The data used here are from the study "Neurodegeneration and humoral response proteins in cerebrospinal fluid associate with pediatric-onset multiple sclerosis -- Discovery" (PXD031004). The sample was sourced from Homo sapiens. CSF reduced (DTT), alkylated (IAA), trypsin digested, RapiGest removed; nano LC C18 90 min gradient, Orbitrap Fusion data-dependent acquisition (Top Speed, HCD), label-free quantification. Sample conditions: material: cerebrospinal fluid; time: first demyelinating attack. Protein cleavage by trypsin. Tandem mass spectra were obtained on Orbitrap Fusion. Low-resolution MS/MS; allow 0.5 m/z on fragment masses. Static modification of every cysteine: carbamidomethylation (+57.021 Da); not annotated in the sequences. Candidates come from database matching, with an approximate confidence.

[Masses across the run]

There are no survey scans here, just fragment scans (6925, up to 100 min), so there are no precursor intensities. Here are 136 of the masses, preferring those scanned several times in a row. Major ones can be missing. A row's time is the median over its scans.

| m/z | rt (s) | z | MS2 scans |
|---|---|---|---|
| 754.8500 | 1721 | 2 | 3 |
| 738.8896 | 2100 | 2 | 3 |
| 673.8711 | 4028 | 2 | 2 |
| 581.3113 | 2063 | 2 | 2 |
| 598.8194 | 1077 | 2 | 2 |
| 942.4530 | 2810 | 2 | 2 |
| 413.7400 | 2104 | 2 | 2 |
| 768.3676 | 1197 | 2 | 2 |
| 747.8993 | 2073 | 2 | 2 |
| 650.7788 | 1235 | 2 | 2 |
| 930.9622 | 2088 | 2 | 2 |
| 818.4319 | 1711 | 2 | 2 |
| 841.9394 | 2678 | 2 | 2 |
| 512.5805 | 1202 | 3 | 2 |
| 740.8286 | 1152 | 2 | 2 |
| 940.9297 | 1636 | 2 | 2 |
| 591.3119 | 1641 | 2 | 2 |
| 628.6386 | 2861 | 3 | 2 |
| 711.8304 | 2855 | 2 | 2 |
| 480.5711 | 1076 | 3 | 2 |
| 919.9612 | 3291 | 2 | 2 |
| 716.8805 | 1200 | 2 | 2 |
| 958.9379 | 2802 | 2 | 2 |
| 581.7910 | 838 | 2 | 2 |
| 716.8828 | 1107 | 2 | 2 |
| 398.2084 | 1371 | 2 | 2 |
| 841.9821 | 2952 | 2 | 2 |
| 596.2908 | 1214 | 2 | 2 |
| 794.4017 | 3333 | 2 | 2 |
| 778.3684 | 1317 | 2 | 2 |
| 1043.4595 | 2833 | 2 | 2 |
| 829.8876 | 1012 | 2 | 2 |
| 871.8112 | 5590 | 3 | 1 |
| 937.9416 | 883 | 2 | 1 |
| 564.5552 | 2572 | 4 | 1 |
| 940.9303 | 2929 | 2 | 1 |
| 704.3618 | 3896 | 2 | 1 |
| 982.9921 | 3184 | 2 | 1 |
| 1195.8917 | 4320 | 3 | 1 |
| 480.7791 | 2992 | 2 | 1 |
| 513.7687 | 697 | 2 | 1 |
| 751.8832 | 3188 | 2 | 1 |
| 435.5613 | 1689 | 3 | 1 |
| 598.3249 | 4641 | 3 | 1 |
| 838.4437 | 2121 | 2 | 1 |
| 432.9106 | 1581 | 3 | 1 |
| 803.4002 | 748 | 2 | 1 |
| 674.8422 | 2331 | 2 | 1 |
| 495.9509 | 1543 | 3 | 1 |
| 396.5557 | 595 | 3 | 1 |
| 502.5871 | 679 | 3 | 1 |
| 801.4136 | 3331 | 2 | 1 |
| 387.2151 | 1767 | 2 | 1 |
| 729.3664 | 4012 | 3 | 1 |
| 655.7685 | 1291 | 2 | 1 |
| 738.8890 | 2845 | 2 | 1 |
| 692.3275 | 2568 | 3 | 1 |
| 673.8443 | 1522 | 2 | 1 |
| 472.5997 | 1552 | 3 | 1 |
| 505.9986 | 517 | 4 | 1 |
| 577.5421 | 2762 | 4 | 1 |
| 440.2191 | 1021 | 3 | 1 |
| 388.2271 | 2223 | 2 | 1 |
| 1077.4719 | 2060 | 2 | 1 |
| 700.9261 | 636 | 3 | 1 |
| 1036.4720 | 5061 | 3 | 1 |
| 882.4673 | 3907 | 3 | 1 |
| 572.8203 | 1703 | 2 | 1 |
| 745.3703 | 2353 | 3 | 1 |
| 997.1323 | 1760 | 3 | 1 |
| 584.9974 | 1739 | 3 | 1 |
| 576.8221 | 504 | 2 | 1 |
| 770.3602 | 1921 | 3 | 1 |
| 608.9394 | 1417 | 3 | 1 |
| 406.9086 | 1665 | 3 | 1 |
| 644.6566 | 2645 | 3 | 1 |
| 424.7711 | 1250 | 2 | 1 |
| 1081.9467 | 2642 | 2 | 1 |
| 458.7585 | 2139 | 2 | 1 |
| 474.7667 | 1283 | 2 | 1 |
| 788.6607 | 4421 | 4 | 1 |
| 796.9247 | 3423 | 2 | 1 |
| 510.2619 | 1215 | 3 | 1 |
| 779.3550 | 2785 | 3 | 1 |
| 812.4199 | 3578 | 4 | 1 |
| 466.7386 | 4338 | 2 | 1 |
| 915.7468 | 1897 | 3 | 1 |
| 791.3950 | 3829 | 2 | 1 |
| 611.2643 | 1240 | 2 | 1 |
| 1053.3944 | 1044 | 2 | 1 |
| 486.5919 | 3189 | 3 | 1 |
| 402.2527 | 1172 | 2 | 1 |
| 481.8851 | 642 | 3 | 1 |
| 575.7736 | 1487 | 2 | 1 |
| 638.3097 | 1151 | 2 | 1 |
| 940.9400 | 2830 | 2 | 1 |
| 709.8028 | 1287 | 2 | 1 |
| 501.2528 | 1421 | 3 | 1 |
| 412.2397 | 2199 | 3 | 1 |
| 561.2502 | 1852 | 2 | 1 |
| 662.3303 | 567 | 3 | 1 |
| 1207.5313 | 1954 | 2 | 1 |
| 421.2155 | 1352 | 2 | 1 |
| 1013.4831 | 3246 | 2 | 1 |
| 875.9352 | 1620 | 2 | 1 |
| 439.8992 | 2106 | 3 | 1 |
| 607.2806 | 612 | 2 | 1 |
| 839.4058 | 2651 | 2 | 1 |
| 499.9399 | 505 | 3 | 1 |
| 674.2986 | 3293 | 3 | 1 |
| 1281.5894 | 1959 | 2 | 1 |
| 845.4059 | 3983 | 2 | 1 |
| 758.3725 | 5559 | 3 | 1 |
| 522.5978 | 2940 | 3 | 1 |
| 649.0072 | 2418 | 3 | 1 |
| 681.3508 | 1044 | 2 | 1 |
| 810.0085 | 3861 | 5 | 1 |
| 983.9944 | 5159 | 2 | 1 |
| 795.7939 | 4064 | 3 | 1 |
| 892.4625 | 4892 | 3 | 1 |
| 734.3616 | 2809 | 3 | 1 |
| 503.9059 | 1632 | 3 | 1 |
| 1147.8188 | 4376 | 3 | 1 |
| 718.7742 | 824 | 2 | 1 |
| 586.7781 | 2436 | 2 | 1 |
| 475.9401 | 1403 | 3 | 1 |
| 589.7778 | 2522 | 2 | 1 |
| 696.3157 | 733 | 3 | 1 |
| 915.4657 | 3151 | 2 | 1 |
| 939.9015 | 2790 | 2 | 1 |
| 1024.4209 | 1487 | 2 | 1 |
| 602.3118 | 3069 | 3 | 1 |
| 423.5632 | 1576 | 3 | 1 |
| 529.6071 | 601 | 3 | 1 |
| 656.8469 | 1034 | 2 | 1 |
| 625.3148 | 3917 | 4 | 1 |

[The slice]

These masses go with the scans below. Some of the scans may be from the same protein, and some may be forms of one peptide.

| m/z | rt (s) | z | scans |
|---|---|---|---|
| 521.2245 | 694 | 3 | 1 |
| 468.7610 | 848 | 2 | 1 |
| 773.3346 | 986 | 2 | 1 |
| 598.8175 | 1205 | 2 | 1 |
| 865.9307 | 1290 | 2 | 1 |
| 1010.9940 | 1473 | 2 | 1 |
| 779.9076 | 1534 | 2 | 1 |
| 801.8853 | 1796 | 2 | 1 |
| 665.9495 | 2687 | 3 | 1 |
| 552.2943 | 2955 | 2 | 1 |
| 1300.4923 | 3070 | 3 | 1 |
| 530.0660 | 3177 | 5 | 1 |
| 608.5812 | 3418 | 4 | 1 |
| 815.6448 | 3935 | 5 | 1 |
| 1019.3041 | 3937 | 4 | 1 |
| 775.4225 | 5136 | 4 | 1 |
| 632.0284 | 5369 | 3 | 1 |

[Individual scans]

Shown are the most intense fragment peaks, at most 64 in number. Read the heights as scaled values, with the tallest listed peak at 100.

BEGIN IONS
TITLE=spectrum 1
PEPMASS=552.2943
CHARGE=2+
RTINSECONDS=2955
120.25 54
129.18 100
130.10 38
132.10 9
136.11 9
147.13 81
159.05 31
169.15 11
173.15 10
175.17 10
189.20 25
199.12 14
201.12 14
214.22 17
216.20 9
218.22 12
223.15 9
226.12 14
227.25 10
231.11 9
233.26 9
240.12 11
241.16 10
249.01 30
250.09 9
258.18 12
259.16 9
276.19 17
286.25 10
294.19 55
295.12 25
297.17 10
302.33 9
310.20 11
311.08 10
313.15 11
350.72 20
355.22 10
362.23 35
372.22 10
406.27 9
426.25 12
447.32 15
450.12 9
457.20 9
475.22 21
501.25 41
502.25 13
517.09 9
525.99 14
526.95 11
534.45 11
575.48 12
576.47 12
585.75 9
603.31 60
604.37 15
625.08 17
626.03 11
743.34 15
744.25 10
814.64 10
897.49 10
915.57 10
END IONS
Rank 1: RKTDQAQEK
ID confidence: very strong, 98%
From: Cardiac-enriched FHL2-interacting protein (CEFIP, Q711Q0)
Matched peaks:
129.18 a(1)
147.13 y(1)
603.31 y(5)
501.25 b(4)
475.22 y(4)
276.19 y(2)
604.37 y(5) M+1
502.25 b(4) M+1
258.18 y(2)-H2O
457.20 y(4)-H2O
302.33 y(5)++

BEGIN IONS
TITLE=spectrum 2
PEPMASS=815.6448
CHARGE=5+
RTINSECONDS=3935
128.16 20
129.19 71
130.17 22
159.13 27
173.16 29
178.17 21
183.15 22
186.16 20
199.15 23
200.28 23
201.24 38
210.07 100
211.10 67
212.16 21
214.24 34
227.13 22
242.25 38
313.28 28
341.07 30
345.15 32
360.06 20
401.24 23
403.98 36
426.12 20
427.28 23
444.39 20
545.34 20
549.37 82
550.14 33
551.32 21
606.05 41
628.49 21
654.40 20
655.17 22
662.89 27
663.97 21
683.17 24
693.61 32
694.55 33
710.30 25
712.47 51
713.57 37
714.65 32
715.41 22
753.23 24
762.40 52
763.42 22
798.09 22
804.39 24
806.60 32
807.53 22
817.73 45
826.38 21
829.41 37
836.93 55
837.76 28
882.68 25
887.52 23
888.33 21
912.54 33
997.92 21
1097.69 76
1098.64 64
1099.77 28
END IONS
Rank 1: VTGWGNLKETWTANVGKGQPSVLQVVNLPIVERPVCK
ID confidence: strong, 90%
From: Prothrombin (F2, P00734)
Matched peaks:
549.37 y(9)++
1097.69 y(9)
129.19 y(1)-H2O
1098.64 y(9) M+1
712.47 y(12)++
606.05 y(10)++
201.24 b(2)
829.41 b(15)++
806.60 y(22)+++
173.16 a(2)
662.89 y(11)++
159.13 imm W
882.68 y(15)++
710.30 b(7)-H2O
683.17 y(18)+++
887.52 y(7)
183.15 b(2)-H2O
444.39 y(7)++ or b(4)
426.12 b(4)-H2O

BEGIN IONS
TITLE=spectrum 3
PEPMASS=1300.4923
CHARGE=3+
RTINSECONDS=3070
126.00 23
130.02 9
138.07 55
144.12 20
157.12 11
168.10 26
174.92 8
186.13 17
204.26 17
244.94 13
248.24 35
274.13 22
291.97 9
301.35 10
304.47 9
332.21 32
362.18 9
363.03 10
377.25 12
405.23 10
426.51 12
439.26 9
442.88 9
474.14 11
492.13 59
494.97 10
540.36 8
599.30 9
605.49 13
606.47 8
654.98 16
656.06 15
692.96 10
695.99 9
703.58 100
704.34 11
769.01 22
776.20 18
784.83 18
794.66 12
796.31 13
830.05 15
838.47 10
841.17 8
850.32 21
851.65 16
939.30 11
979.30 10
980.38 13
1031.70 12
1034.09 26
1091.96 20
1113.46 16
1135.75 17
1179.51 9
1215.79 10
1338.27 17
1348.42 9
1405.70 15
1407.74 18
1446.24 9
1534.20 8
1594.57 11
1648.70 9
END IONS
Rank 1: SCEDIDECSENM[Oxidation]CAQLCVNYPGGYTCYCDGKK
ID confidence: strong, 90%
From: Vitamin K-dependent protein S (PROS1, P07225)
Matched peaks:
703.58 y(12)++
492.13 b(4)
138.07 y(2)++
248.24 b(2)
332.21 y(3)
1091.96 y(18)++
784.83 y(13)++
1338.27 y(22)++
654.98 y(11)++
1405.70 y(12)
377.25 b(3)
1031.70 y(8)
474.14 b(4)-H2O
1446.24 y(24)++
304.47 y(5)++

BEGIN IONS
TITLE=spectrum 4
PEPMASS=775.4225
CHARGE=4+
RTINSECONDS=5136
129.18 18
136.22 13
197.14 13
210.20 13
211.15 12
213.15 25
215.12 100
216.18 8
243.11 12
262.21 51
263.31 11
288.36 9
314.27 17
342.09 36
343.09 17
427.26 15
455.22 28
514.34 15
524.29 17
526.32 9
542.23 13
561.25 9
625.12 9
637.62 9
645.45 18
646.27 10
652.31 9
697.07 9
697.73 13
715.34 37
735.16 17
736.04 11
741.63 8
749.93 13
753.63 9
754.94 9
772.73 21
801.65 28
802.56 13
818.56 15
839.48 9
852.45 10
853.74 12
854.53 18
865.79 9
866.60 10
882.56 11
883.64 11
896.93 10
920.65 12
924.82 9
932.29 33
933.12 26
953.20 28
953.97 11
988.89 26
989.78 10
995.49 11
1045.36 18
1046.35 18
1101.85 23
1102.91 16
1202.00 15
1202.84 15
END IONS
Rank 1: EIPDEISILLLGVAHFKGQWVTKFDSR
ID confidence: very strong, 99%
From: Pigment epithelium-derived factor (SERPINF1, P36955)
Matched peaks:
215.12 a(2)
262.21 y(2)
932.29 y(16)++
953.20 y(25)+++
455.22 b(4)
988.89 y(17)++
1101.85 y(19)++
772.73 y(20)+++
1045.36 y(18)++
524.29 y(4)
1202.00 y(21)++
818.56 y(13)++
749.93 y(12)++ or b(20)+++
243.11 b(2)
852.45 y(7)
652.31 y(5)
839.48 y(22)+++

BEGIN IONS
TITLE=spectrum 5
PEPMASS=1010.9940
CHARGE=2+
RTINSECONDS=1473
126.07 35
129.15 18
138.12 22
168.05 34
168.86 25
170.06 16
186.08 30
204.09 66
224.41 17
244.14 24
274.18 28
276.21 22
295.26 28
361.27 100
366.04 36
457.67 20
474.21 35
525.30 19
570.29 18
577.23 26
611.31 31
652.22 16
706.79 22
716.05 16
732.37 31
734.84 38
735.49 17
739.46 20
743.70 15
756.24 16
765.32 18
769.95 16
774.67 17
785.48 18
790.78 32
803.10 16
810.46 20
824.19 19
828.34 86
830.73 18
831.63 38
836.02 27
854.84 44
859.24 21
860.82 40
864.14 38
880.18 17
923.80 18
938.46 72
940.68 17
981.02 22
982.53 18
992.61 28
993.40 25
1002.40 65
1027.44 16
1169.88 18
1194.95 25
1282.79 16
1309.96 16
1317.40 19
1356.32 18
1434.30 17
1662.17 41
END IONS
Rank 1: FFEECDPNKDKHITLK
ID confidence: very strong, 99%
From: SPARC-like protein 1 (SPARCL1, Q14515)
Matched peaks:
361.27 y(3)
828.34 b(6)
1002.40 p-H2O++
734.84 y(12)++
864.14 y(14)++
474.21 y(4)
611.31 y(5)
295.26 b(2)
810.46 b(6)-H2O
739.46 y(6)
525.30 a(4)
982.53 y(8)
129.15 y(1)-H2O

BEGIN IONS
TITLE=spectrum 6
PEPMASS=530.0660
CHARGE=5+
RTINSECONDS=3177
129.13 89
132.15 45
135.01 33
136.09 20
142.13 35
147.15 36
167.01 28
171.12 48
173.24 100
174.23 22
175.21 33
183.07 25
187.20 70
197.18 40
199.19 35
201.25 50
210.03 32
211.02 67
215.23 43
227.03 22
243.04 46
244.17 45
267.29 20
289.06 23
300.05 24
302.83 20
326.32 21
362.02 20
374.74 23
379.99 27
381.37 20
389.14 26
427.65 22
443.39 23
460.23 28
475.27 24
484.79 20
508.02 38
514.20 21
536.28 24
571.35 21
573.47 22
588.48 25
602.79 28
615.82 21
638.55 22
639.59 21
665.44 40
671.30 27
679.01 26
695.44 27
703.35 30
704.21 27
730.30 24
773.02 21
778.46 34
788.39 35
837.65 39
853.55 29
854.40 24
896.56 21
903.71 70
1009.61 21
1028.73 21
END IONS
Rank 1: KPDPTVASGSSMFLRFYSDASVQR
ID confidence: weak, 60%
From: Tolloid-like protein 2 (TLL2, Q9Y6L7), if the peptide is right
Matched peaks:
171.12 b(3)++
788.39 b(15)++
778.46 b(8)-H2O
175.21 y(1)
703.35 y(19)+++
853.55 b(9)
671.30 y(11)++
514.20 b(11)++

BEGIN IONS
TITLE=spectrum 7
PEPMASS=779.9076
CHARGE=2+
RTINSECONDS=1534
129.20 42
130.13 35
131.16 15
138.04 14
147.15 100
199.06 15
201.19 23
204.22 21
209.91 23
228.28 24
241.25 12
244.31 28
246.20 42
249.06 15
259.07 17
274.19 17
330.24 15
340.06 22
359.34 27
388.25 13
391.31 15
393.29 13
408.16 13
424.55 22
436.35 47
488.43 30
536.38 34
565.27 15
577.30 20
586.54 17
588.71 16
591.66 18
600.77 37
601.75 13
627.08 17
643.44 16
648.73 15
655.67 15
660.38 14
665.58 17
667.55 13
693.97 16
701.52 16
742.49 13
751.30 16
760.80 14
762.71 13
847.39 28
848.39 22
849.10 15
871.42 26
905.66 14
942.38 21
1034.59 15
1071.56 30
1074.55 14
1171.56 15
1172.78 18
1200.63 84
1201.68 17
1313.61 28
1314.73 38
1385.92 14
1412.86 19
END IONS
Rank 1: unidentified

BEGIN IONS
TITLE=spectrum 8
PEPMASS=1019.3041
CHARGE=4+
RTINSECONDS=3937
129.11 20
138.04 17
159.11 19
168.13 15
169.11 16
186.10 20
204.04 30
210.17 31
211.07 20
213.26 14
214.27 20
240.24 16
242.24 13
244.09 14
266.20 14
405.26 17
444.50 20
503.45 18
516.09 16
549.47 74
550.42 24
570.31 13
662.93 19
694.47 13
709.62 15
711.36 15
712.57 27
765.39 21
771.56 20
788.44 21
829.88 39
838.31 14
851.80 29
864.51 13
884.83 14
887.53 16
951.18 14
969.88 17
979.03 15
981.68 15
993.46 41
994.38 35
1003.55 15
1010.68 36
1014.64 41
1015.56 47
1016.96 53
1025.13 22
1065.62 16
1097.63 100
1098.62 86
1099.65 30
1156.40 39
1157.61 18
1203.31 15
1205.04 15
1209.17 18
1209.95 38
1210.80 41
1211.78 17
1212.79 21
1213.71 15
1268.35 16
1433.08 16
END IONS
Same neutral mass as scan 2, in a different charge state and at about the same time. Shared peaks include scan 2's b(15)++, y(7), y(9), y(9)++, y(11)++ and y(12)++.
Rank 1: VTGWGNLKETWTANVGKGQPSVLQVVNLPIVERPVCK
ID confidence: strong, 90%
From: Prothrombin (F2, P00734)
Matched peaks:
1097.63 y(9)
1098.62 y(9) M+1
549.47 y(9)++
993.46 b(28)+++
1210.80 y(10)
1014.64 b(19)++
1156.40 b(22)++
829.88 b(15)++
851.80 b(24)+++
712.57 y(12)++
1212.79 b(23)++
788.44 y(6)
129.11 y(1)-H2O
159.11 imm W
662.93 y(11)++
503.45 y(4)
1209.17 y(22)++
1211.78 y(10) M+1
1433.08 b(27)++
887.53 y(7)
240.24 b(3)-H2O
711.36 b(7)-NH3
884.83 b(25)+++

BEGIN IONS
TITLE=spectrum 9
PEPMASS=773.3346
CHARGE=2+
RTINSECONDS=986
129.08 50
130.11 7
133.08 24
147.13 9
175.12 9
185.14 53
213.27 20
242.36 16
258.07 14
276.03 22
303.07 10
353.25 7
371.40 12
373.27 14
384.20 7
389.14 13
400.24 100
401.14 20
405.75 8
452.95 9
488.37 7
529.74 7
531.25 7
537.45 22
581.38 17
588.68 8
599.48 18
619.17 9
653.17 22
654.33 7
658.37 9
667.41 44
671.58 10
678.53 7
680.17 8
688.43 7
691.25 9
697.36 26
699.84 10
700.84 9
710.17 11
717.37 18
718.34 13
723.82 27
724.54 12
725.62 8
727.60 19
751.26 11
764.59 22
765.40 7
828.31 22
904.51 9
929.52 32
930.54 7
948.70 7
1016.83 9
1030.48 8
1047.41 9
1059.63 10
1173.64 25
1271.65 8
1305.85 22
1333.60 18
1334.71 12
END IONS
Rank 1: VLCDETMCHPQR
ID confidence: very strong, 99%
From: Extracellular matrix protein 2 (ECM2, O94769)
Matched peaks:
400.24 y(3)
185.14 a(2)
667.41 y(10)++
929.52 y(7)
723.82 y(11)++
697.36 y(5)
1173.64 y(9)
537.45 y(4)
828.31 y(6)
764.59 p-H2O++
213.27 b(2)
401.14 y(3) M+1
599.48 b(5)-H2O
1333.60 y(10)
373.27 b(3)
1334.71 y(10) M+1
175.12 y(1)
488.37 b(4)
930.54 y(7) M+1
529.74 y(8)++

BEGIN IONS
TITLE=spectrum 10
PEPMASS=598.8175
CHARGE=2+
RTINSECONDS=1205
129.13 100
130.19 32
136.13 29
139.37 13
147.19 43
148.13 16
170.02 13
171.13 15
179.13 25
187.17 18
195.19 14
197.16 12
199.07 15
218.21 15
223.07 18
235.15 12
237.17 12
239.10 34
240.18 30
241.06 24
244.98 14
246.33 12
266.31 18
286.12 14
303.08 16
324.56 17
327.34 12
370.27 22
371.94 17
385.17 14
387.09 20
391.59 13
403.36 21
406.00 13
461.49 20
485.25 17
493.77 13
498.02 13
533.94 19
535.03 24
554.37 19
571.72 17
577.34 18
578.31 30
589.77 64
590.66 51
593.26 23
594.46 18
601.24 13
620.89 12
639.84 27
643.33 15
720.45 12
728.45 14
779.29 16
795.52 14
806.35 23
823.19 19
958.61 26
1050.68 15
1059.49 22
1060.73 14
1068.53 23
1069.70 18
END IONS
Rank 1: YARYSPRQR
ID confidence: weak, 55%
Could also be: HTLNQIDEVK [very weak, 15%]
From: Protein phosphatase 1 regulatory subunit 27 (PPP1R27, Q86WC6), if the peptide is right
Matched peaks, taking the likeliest candidate:
589.77 p-H2O++
806.35 y(6)
554.37 b(4)
303.08 y(2)
643.33 y(5)
286.12 y(2)-NH3
235.15 b(2)

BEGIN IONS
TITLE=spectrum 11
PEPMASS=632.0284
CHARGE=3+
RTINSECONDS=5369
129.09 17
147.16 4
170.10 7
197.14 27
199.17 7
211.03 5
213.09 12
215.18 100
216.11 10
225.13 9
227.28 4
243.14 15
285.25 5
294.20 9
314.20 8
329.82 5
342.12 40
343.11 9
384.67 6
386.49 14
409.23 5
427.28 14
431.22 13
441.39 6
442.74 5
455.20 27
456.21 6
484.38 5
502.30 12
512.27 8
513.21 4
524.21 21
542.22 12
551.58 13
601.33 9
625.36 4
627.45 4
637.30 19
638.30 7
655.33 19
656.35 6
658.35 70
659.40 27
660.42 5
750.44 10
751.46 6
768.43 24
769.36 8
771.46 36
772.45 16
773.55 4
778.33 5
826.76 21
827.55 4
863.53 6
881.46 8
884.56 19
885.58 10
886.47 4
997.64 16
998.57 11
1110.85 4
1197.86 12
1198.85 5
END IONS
Against scan 4, the neutral mass is about 1204.60 Da lighter. Shared peaks include scan 4's b(2) and b(4). Shifted by that mass, divided by the ion's charge: scan 4's y(16)++ to 329.82 (y(6)++ here), y(17)++ to 386.49 (y(7)++ here), y(18)++ to 442.74 (y(8)++ here), y(25)+++ to 551.58 (y(15)+++ here).
Rank 1: EIPDEISILLLGVAHFK
ID confidence: very strong, 99%
From: Pigment epithelium-derived factor (SERPINF1, P36955)
Matched peaks:
215.18 a(2)
658.35 y(6)
771.46 y(7)
455.20 b(4)
659.40 y(6) M+1
826.76 y(15)++
884.56 y(8)
129.09 y(1)-H2O
772.45 y(7) M+1
997.64 y(9)
243.14 b(2)
427.28 a(4)
386.49 y(7)++
551.58 y(15)+++
431.22 y(3)
1197.86 y(11)
502.30 y(4)
998.57 y(9) M+1
885.58 y(8) M+1
225.13 b(2)-H2O
601.33 y(5)
294.20 y(2)
456.21 b(4) M+1
442.74 y(8)++
1198.85 y(11) M+1
484.38 y(4)-H2O
329.82 y(6)++
1110.85 y(10)
147.16 y(1)

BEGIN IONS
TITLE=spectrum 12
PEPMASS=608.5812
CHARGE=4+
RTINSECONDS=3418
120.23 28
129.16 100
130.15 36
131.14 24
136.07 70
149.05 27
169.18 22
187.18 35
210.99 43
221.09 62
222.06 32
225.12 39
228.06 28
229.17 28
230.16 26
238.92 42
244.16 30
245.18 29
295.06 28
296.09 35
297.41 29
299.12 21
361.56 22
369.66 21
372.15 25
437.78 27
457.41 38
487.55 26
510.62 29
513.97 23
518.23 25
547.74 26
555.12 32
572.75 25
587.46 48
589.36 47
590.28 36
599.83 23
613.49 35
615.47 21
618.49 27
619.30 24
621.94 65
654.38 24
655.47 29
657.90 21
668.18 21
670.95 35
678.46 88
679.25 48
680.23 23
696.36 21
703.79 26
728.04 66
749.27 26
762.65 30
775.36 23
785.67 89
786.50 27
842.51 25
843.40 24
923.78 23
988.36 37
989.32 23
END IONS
Rank 1: INTQEYLDVLGRPMVLAGDKAK
ID confidence: very strong, 99%
From: Voltage-dependent calcium channel subunit alpha-2/delta-1 (CACNA2D1, P54289)
Matched peaks:
129.16 y(1)-H2O
785.67 y(15)++
678.46 y(13)++
136.07 imm Y
728.04 y(14)++
621.94 y(12)++
589.36 y(6)
457.41 b(4)
988.36 y(18)++
762.65 b(21)+++
228.06 b(2)
749.27 b(6)
518.23 y(5)
923.78 y(17)++

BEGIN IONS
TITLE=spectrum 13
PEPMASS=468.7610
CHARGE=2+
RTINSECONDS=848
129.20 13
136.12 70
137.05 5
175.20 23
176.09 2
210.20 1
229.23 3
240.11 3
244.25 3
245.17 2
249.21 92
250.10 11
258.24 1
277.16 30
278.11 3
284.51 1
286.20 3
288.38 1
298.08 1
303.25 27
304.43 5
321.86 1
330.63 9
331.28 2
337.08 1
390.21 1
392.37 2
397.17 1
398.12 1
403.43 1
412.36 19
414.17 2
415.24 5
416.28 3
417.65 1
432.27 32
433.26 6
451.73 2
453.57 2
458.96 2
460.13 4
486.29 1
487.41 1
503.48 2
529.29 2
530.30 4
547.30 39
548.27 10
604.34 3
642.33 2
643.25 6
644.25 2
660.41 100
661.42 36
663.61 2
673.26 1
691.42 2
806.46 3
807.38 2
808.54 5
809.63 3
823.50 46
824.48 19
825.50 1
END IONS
Rank 1: IYLDEKR
ID confidence: strong, 95%
From: SPARC-like protein 1 (SPARCL1, Q14515)
Matched peaks:
660.41 y(5)
249.21 a(2)
136.12 imm Y
823.50 y(6)
547.30 y(4)
661.42 y(5) M+1
432.27 y(3)
277.16 b(2)
303.25 y(2)
175.20 y(1)
824.48 y(6) M+1
412.36 y(6)++
548.27 y(4) M+1
330.63 y(5)++
433.26 y(3) M+1
415.24 y(3)-NH3
530.30 y(4)-NH3
286.20 y(2)-NH3
806.46 y(6)-NH3
807.38 y(6)-NH3 M+1

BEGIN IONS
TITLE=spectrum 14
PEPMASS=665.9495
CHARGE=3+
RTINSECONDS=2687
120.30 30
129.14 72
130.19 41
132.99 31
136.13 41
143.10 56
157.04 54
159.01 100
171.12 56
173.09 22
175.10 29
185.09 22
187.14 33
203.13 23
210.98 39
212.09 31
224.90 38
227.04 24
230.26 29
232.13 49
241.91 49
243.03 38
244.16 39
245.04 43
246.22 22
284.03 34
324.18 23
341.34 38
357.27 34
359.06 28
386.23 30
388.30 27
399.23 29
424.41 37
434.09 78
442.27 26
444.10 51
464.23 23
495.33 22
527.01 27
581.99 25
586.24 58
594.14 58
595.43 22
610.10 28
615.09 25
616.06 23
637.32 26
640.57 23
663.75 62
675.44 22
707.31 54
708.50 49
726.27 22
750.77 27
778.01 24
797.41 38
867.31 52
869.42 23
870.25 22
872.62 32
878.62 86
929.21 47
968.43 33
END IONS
Rank 1: AVWSPEPCTTCLCSDGR
ID confidence: very strong, 99%
From: Extracellular matrix protein 2 (ECM2, O94769)
Matched peaks:
159.01 imm W
434.09 y(4)
663.75 y(11)++
594.14 y(5)
171.12 b(2)
143.10 a(2)
707.31 y(6)
157.04 y(1)-H2O
867.31 y(7)
444.10 b(4)
232.13 y(2)
357.27 b(3)
968.43 y(8)
175.10 y(1)
615.09 y(10)++
464.23 b(8)++

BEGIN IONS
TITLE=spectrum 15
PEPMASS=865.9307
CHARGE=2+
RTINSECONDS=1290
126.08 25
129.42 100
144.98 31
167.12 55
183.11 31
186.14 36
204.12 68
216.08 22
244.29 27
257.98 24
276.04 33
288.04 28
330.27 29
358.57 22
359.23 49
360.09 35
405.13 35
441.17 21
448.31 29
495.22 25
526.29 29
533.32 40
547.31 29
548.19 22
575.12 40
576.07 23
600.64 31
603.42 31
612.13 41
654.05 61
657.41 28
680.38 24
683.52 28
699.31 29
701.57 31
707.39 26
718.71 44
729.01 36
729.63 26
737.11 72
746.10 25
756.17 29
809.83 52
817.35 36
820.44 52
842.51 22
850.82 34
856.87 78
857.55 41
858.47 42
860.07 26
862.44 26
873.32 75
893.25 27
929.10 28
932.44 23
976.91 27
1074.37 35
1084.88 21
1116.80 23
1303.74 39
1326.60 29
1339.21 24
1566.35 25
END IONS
Rank 1: KGSGVGEQDGGLIGAEEK
ID confidence: very strong, 99%
From: Amyloid beta precursor like protein 2 (APLP2, Q06481)
Matched peaks:
856.87 p-H2O++
873.32 y(9)
858.47 b(9)
533.32 y(5)
186.14 b(2)
405.13 y(3)
276.04 y(2)
701.57 y(14)++
330.27 b(4)
1326.60 b(15)
495.22 y(10)++
257.98 y(2)-H2O

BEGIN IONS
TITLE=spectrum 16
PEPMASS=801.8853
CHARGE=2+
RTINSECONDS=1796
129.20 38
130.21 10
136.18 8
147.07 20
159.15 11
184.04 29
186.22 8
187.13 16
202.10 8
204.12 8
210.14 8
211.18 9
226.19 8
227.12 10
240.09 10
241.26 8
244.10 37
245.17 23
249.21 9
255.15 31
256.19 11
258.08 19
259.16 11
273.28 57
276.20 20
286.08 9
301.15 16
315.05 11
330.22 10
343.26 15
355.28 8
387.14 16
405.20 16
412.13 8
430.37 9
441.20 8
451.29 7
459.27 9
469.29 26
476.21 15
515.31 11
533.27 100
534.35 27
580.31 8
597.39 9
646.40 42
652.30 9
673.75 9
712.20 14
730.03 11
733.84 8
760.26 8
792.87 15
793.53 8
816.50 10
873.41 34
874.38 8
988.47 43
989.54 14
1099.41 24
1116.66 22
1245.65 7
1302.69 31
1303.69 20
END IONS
Compared with scan 15, this peptide measures about 128.09 Da lighter. Recurring here: that scan's y(2), y(3), y(5) and y(9). Moved by the same mass: that scan's b(4) to 202.10 (b(3) here).
Rank 1: GSGVGEQDGGLIGAEEK
ID confidence: very strong, 99%
From: Amyloid beta precursor like protein 2 (APLP2, Q06481)
Matched peaks:
533.27 y(5)
988.47 y(10)
646.40 y(6)
129.20 y(1)-H2O
873.41 y(9)
1302.69 y(13)
184.04 b(3)-H2O
534.35 y(5) M+1
469.29 b(6)-H2O
1116.66 y(11)
147.07 y(1)
1303.69 y(13) M+1
276.20 y(2)
301.15 b(4)
405.20 y(3)
387.14 y(3)-H2O
792.87 p-H2O++
476.21 y(4)
989.54 y(10) M+1
712.20 b(8)-H2O
730.03 y(15)++
515.31 y(5)-H2O
816.50 y(8)
330.22 a(5)
459.27 a(6)
874.38 y(9) M+1
202.10 b(3)
1245.65 y(12)

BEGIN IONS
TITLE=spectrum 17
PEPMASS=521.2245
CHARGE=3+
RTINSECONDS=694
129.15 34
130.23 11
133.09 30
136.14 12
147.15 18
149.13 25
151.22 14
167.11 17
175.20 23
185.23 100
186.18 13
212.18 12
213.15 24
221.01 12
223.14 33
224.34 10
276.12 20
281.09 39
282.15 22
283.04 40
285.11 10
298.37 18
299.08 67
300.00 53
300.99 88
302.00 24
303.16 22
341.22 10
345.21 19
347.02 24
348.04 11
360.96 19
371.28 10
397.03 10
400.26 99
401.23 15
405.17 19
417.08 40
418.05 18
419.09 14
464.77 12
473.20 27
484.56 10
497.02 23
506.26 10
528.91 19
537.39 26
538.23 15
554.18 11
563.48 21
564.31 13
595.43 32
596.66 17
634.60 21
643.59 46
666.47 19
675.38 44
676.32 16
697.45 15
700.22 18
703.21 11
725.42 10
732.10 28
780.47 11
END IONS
Against scan 9, the neutral mass is about 16.00 Da heavier. The peaks in common include that scan's b(2), y(1), y(3), y(4) and y(5). Moved by the same mass, divided by the ion's charge: that scan's y(10)++ to 675.38, y(11)++ to 732.10.
Rank 1: VLCDETM[Oxidation]CHPQR
ID confidence: very strong, 99%
From: Extracellular matrix protein 2 (ECM2, O94769)
Matched peaks:
185.23 a(2)
400.26 y(3)
675.38 y(10)++
595.43 y(9)++
732.10 y(11)++
473.20 y(7)++
537.39 y(4)
213.15 b(2)
175.20 y(1)
303.16 y(2)
345.21 a(3)
697.45 y(5)
401.23 y(3) M+1

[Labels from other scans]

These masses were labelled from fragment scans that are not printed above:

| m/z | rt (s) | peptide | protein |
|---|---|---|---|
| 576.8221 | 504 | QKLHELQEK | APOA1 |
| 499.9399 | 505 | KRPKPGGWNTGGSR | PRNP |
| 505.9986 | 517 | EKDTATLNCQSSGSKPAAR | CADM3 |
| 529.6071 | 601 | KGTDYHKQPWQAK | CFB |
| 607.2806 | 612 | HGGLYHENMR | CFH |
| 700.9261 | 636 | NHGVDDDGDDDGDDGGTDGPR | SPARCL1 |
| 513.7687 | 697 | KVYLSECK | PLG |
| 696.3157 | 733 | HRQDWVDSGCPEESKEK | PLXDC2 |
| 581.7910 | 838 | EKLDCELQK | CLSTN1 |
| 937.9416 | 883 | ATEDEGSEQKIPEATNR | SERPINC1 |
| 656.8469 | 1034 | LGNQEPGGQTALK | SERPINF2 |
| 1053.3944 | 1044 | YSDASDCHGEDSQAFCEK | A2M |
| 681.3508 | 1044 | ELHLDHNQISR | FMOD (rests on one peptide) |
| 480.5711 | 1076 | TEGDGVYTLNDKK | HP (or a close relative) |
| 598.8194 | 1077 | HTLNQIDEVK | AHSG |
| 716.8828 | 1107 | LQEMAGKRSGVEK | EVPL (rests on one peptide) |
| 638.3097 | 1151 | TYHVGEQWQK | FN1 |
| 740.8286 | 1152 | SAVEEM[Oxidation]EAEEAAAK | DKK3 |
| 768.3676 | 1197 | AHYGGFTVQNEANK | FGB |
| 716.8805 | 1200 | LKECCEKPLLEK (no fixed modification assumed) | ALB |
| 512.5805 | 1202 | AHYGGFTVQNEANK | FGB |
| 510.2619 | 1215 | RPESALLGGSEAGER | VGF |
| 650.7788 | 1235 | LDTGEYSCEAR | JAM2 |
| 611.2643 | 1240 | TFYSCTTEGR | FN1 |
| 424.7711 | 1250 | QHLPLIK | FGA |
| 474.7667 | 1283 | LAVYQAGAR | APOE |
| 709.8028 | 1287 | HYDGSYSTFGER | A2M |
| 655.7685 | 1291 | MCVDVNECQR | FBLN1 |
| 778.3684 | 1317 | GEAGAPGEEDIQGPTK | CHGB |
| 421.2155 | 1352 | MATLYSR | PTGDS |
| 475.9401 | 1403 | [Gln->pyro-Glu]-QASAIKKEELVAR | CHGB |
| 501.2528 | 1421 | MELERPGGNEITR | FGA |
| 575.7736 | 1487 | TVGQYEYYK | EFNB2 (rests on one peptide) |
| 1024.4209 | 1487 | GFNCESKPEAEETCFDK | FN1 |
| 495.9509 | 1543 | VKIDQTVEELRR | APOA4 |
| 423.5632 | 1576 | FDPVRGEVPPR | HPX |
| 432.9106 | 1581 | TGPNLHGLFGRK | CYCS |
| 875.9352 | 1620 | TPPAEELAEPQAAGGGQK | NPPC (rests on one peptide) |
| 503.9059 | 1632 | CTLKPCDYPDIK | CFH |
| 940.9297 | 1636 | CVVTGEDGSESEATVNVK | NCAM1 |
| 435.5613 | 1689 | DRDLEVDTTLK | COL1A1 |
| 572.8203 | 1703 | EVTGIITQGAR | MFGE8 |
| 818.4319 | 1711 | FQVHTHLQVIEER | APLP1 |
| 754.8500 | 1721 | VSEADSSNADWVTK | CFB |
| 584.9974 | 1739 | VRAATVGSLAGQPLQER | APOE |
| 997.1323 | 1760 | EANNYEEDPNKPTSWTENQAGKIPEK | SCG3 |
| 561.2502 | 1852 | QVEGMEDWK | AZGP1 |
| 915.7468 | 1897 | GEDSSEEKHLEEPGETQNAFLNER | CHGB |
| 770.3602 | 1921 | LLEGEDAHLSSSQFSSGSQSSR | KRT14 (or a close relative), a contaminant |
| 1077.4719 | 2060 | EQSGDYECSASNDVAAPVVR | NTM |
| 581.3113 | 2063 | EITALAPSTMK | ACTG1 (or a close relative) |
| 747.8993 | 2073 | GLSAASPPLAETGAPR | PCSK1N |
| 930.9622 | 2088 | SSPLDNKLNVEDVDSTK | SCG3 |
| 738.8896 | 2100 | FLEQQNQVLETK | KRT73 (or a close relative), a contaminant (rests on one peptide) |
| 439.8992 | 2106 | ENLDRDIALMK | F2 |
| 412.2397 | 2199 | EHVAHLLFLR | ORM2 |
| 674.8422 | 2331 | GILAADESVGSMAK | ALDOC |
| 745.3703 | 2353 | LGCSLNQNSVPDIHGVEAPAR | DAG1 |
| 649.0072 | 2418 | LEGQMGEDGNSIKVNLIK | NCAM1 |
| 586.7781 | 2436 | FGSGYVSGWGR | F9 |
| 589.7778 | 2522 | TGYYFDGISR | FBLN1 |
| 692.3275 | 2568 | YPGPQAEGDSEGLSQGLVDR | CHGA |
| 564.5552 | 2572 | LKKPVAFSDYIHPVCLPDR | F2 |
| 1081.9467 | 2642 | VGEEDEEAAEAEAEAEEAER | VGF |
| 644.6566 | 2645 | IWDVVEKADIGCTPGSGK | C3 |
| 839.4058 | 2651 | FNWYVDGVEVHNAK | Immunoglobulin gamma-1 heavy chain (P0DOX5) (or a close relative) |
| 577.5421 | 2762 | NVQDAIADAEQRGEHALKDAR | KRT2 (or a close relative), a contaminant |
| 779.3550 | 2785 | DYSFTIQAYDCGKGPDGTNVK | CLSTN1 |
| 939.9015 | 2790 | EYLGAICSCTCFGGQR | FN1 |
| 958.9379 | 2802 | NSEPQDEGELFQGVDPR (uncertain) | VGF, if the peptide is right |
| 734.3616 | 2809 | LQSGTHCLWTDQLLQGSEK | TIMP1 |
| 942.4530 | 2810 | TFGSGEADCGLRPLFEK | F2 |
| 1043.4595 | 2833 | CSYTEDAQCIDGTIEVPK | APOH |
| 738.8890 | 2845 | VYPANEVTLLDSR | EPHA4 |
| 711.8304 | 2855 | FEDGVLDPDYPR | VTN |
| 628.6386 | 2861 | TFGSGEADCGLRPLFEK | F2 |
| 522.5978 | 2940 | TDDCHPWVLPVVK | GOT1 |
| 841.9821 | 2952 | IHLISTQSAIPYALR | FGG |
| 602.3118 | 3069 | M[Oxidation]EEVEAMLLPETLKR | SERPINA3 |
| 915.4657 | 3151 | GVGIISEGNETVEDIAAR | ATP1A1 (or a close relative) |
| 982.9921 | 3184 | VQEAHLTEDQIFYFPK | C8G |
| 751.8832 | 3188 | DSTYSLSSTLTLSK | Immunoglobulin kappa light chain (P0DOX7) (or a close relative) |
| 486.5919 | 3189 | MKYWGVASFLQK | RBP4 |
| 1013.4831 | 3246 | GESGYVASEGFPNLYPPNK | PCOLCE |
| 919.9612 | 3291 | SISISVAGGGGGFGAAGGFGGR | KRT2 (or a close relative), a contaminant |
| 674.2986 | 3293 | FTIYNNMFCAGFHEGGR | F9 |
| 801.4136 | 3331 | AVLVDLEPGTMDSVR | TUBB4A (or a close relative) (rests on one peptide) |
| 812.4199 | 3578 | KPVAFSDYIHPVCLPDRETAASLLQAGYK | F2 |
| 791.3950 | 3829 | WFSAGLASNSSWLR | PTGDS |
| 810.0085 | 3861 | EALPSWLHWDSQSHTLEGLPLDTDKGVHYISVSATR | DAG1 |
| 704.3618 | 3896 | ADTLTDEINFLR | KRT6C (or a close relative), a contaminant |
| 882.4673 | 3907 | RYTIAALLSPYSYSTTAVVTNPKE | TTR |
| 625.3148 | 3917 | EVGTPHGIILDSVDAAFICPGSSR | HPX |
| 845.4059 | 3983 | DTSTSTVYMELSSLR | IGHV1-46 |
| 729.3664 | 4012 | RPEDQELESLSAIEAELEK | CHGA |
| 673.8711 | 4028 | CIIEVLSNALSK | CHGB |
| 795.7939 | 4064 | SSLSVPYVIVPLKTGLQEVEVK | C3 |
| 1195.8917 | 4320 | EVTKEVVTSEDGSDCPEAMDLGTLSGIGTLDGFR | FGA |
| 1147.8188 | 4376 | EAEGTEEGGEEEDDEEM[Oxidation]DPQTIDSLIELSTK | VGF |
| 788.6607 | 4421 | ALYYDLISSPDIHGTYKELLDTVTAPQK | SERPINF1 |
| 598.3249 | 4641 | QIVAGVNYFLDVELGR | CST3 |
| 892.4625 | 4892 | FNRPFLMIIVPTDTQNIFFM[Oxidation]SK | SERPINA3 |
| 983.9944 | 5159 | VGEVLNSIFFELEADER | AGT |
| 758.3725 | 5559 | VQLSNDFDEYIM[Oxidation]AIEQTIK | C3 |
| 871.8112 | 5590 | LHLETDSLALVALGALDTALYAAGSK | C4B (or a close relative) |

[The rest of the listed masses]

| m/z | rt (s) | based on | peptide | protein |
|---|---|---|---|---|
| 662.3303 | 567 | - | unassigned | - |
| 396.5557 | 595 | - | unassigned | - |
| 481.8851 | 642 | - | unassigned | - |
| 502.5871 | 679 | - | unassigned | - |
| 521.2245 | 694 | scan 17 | VLCDETM[Oxidation]CHPQR | ECM2 |
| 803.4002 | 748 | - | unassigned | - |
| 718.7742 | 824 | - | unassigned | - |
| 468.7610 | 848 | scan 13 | IYLDEKR | SPARCL1 |
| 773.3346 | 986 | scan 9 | VLCDETMCHPQR | ECM2 |
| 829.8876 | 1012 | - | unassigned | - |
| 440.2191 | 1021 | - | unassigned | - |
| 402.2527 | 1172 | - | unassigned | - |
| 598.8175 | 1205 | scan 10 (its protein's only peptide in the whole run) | YARYSPRQR (uncertain) | PPP1R27, if the peptide is right (rests on one peptide) |
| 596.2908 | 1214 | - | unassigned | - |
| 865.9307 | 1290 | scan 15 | KGSGVGEQDGGLIGAEEK | APLP2 |
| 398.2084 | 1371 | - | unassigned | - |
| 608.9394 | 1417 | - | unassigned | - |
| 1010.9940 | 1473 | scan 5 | FFEECDPNKDKHITLK | SPARCL1 |
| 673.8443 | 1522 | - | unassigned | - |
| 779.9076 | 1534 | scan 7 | unassigned | - |
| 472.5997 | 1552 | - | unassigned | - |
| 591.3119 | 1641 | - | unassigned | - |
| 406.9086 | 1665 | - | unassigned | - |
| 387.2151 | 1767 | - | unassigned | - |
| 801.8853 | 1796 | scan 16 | GSGVGEQDGGLIGAEEK | APLP2 |
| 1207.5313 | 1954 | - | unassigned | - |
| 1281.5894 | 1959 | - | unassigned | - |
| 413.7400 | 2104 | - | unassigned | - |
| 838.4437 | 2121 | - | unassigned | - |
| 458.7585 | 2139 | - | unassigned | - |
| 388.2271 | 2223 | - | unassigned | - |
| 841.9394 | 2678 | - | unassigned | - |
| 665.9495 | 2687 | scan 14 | AVWSPEPCTTCLCSDGR | ECM2 |
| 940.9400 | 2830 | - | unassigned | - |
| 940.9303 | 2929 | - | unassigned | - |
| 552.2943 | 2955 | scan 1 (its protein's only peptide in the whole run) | RKTDQAQEK | CEFIP (rests on one peptide) |
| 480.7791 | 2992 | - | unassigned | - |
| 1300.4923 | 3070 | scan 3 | SCEDIDECSENM[Oxidation]CAQLCVNYPGGYTCYCDGKK | PROS1 |
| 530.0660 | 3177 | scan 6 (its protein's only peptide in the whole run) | KPDPTVASGSSMFLRFYSDASVQR (uncertain) | TLL2, if the peptide is right (rests on one peptide) |
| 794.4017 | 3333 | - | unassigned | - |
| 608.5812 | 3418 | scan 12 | INTQEYLDVLGRPMVLAGDKAK | CACNA2D1 |
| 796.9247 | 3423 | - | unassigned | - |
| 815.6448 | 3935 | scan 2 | VTGWGNLKETWTANVGKGQPSVLQVVNLPIVERPVCK | F2 |
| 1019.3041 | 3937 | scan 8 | VTGWGNLKETWTANVGKGQPSVLQVVNLPIVERPVCK | F2 |
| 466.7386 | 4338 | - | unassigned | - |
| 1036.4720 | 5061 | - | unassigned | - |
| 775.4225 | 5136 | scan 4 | EIPDEISILLLGVAHFKGQWVTKFDSR | SERPINF1 |
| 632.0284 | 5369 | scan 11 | EIPDEISILLLGVAHFK | SERPINF1 |

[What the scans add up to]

- Scans 4 and 11: 2 peptides of Pigment epithelium-derived factor (SERPINF1, P36955). These scans cover residues 198-224 of its 418 residues.
- Scans 5 and 13: 2 peptides of SPARC-like protein 1 (SPARCL1, Q14515). These scans cover residues 560-566 and 630-645 of its 664 residues.
- Scans 9, 14 and 17: 2 peptides of Extracellular matrix protein 2 (ECM2, O94769). These scans cover residues 114-142 of its 699 residues.
- Scans 15 and 16: 2 peptides of Amyloid beta precursor like protein 2 (APLP2, Q06481). These scans cover residues 624-641 of its 763 residues.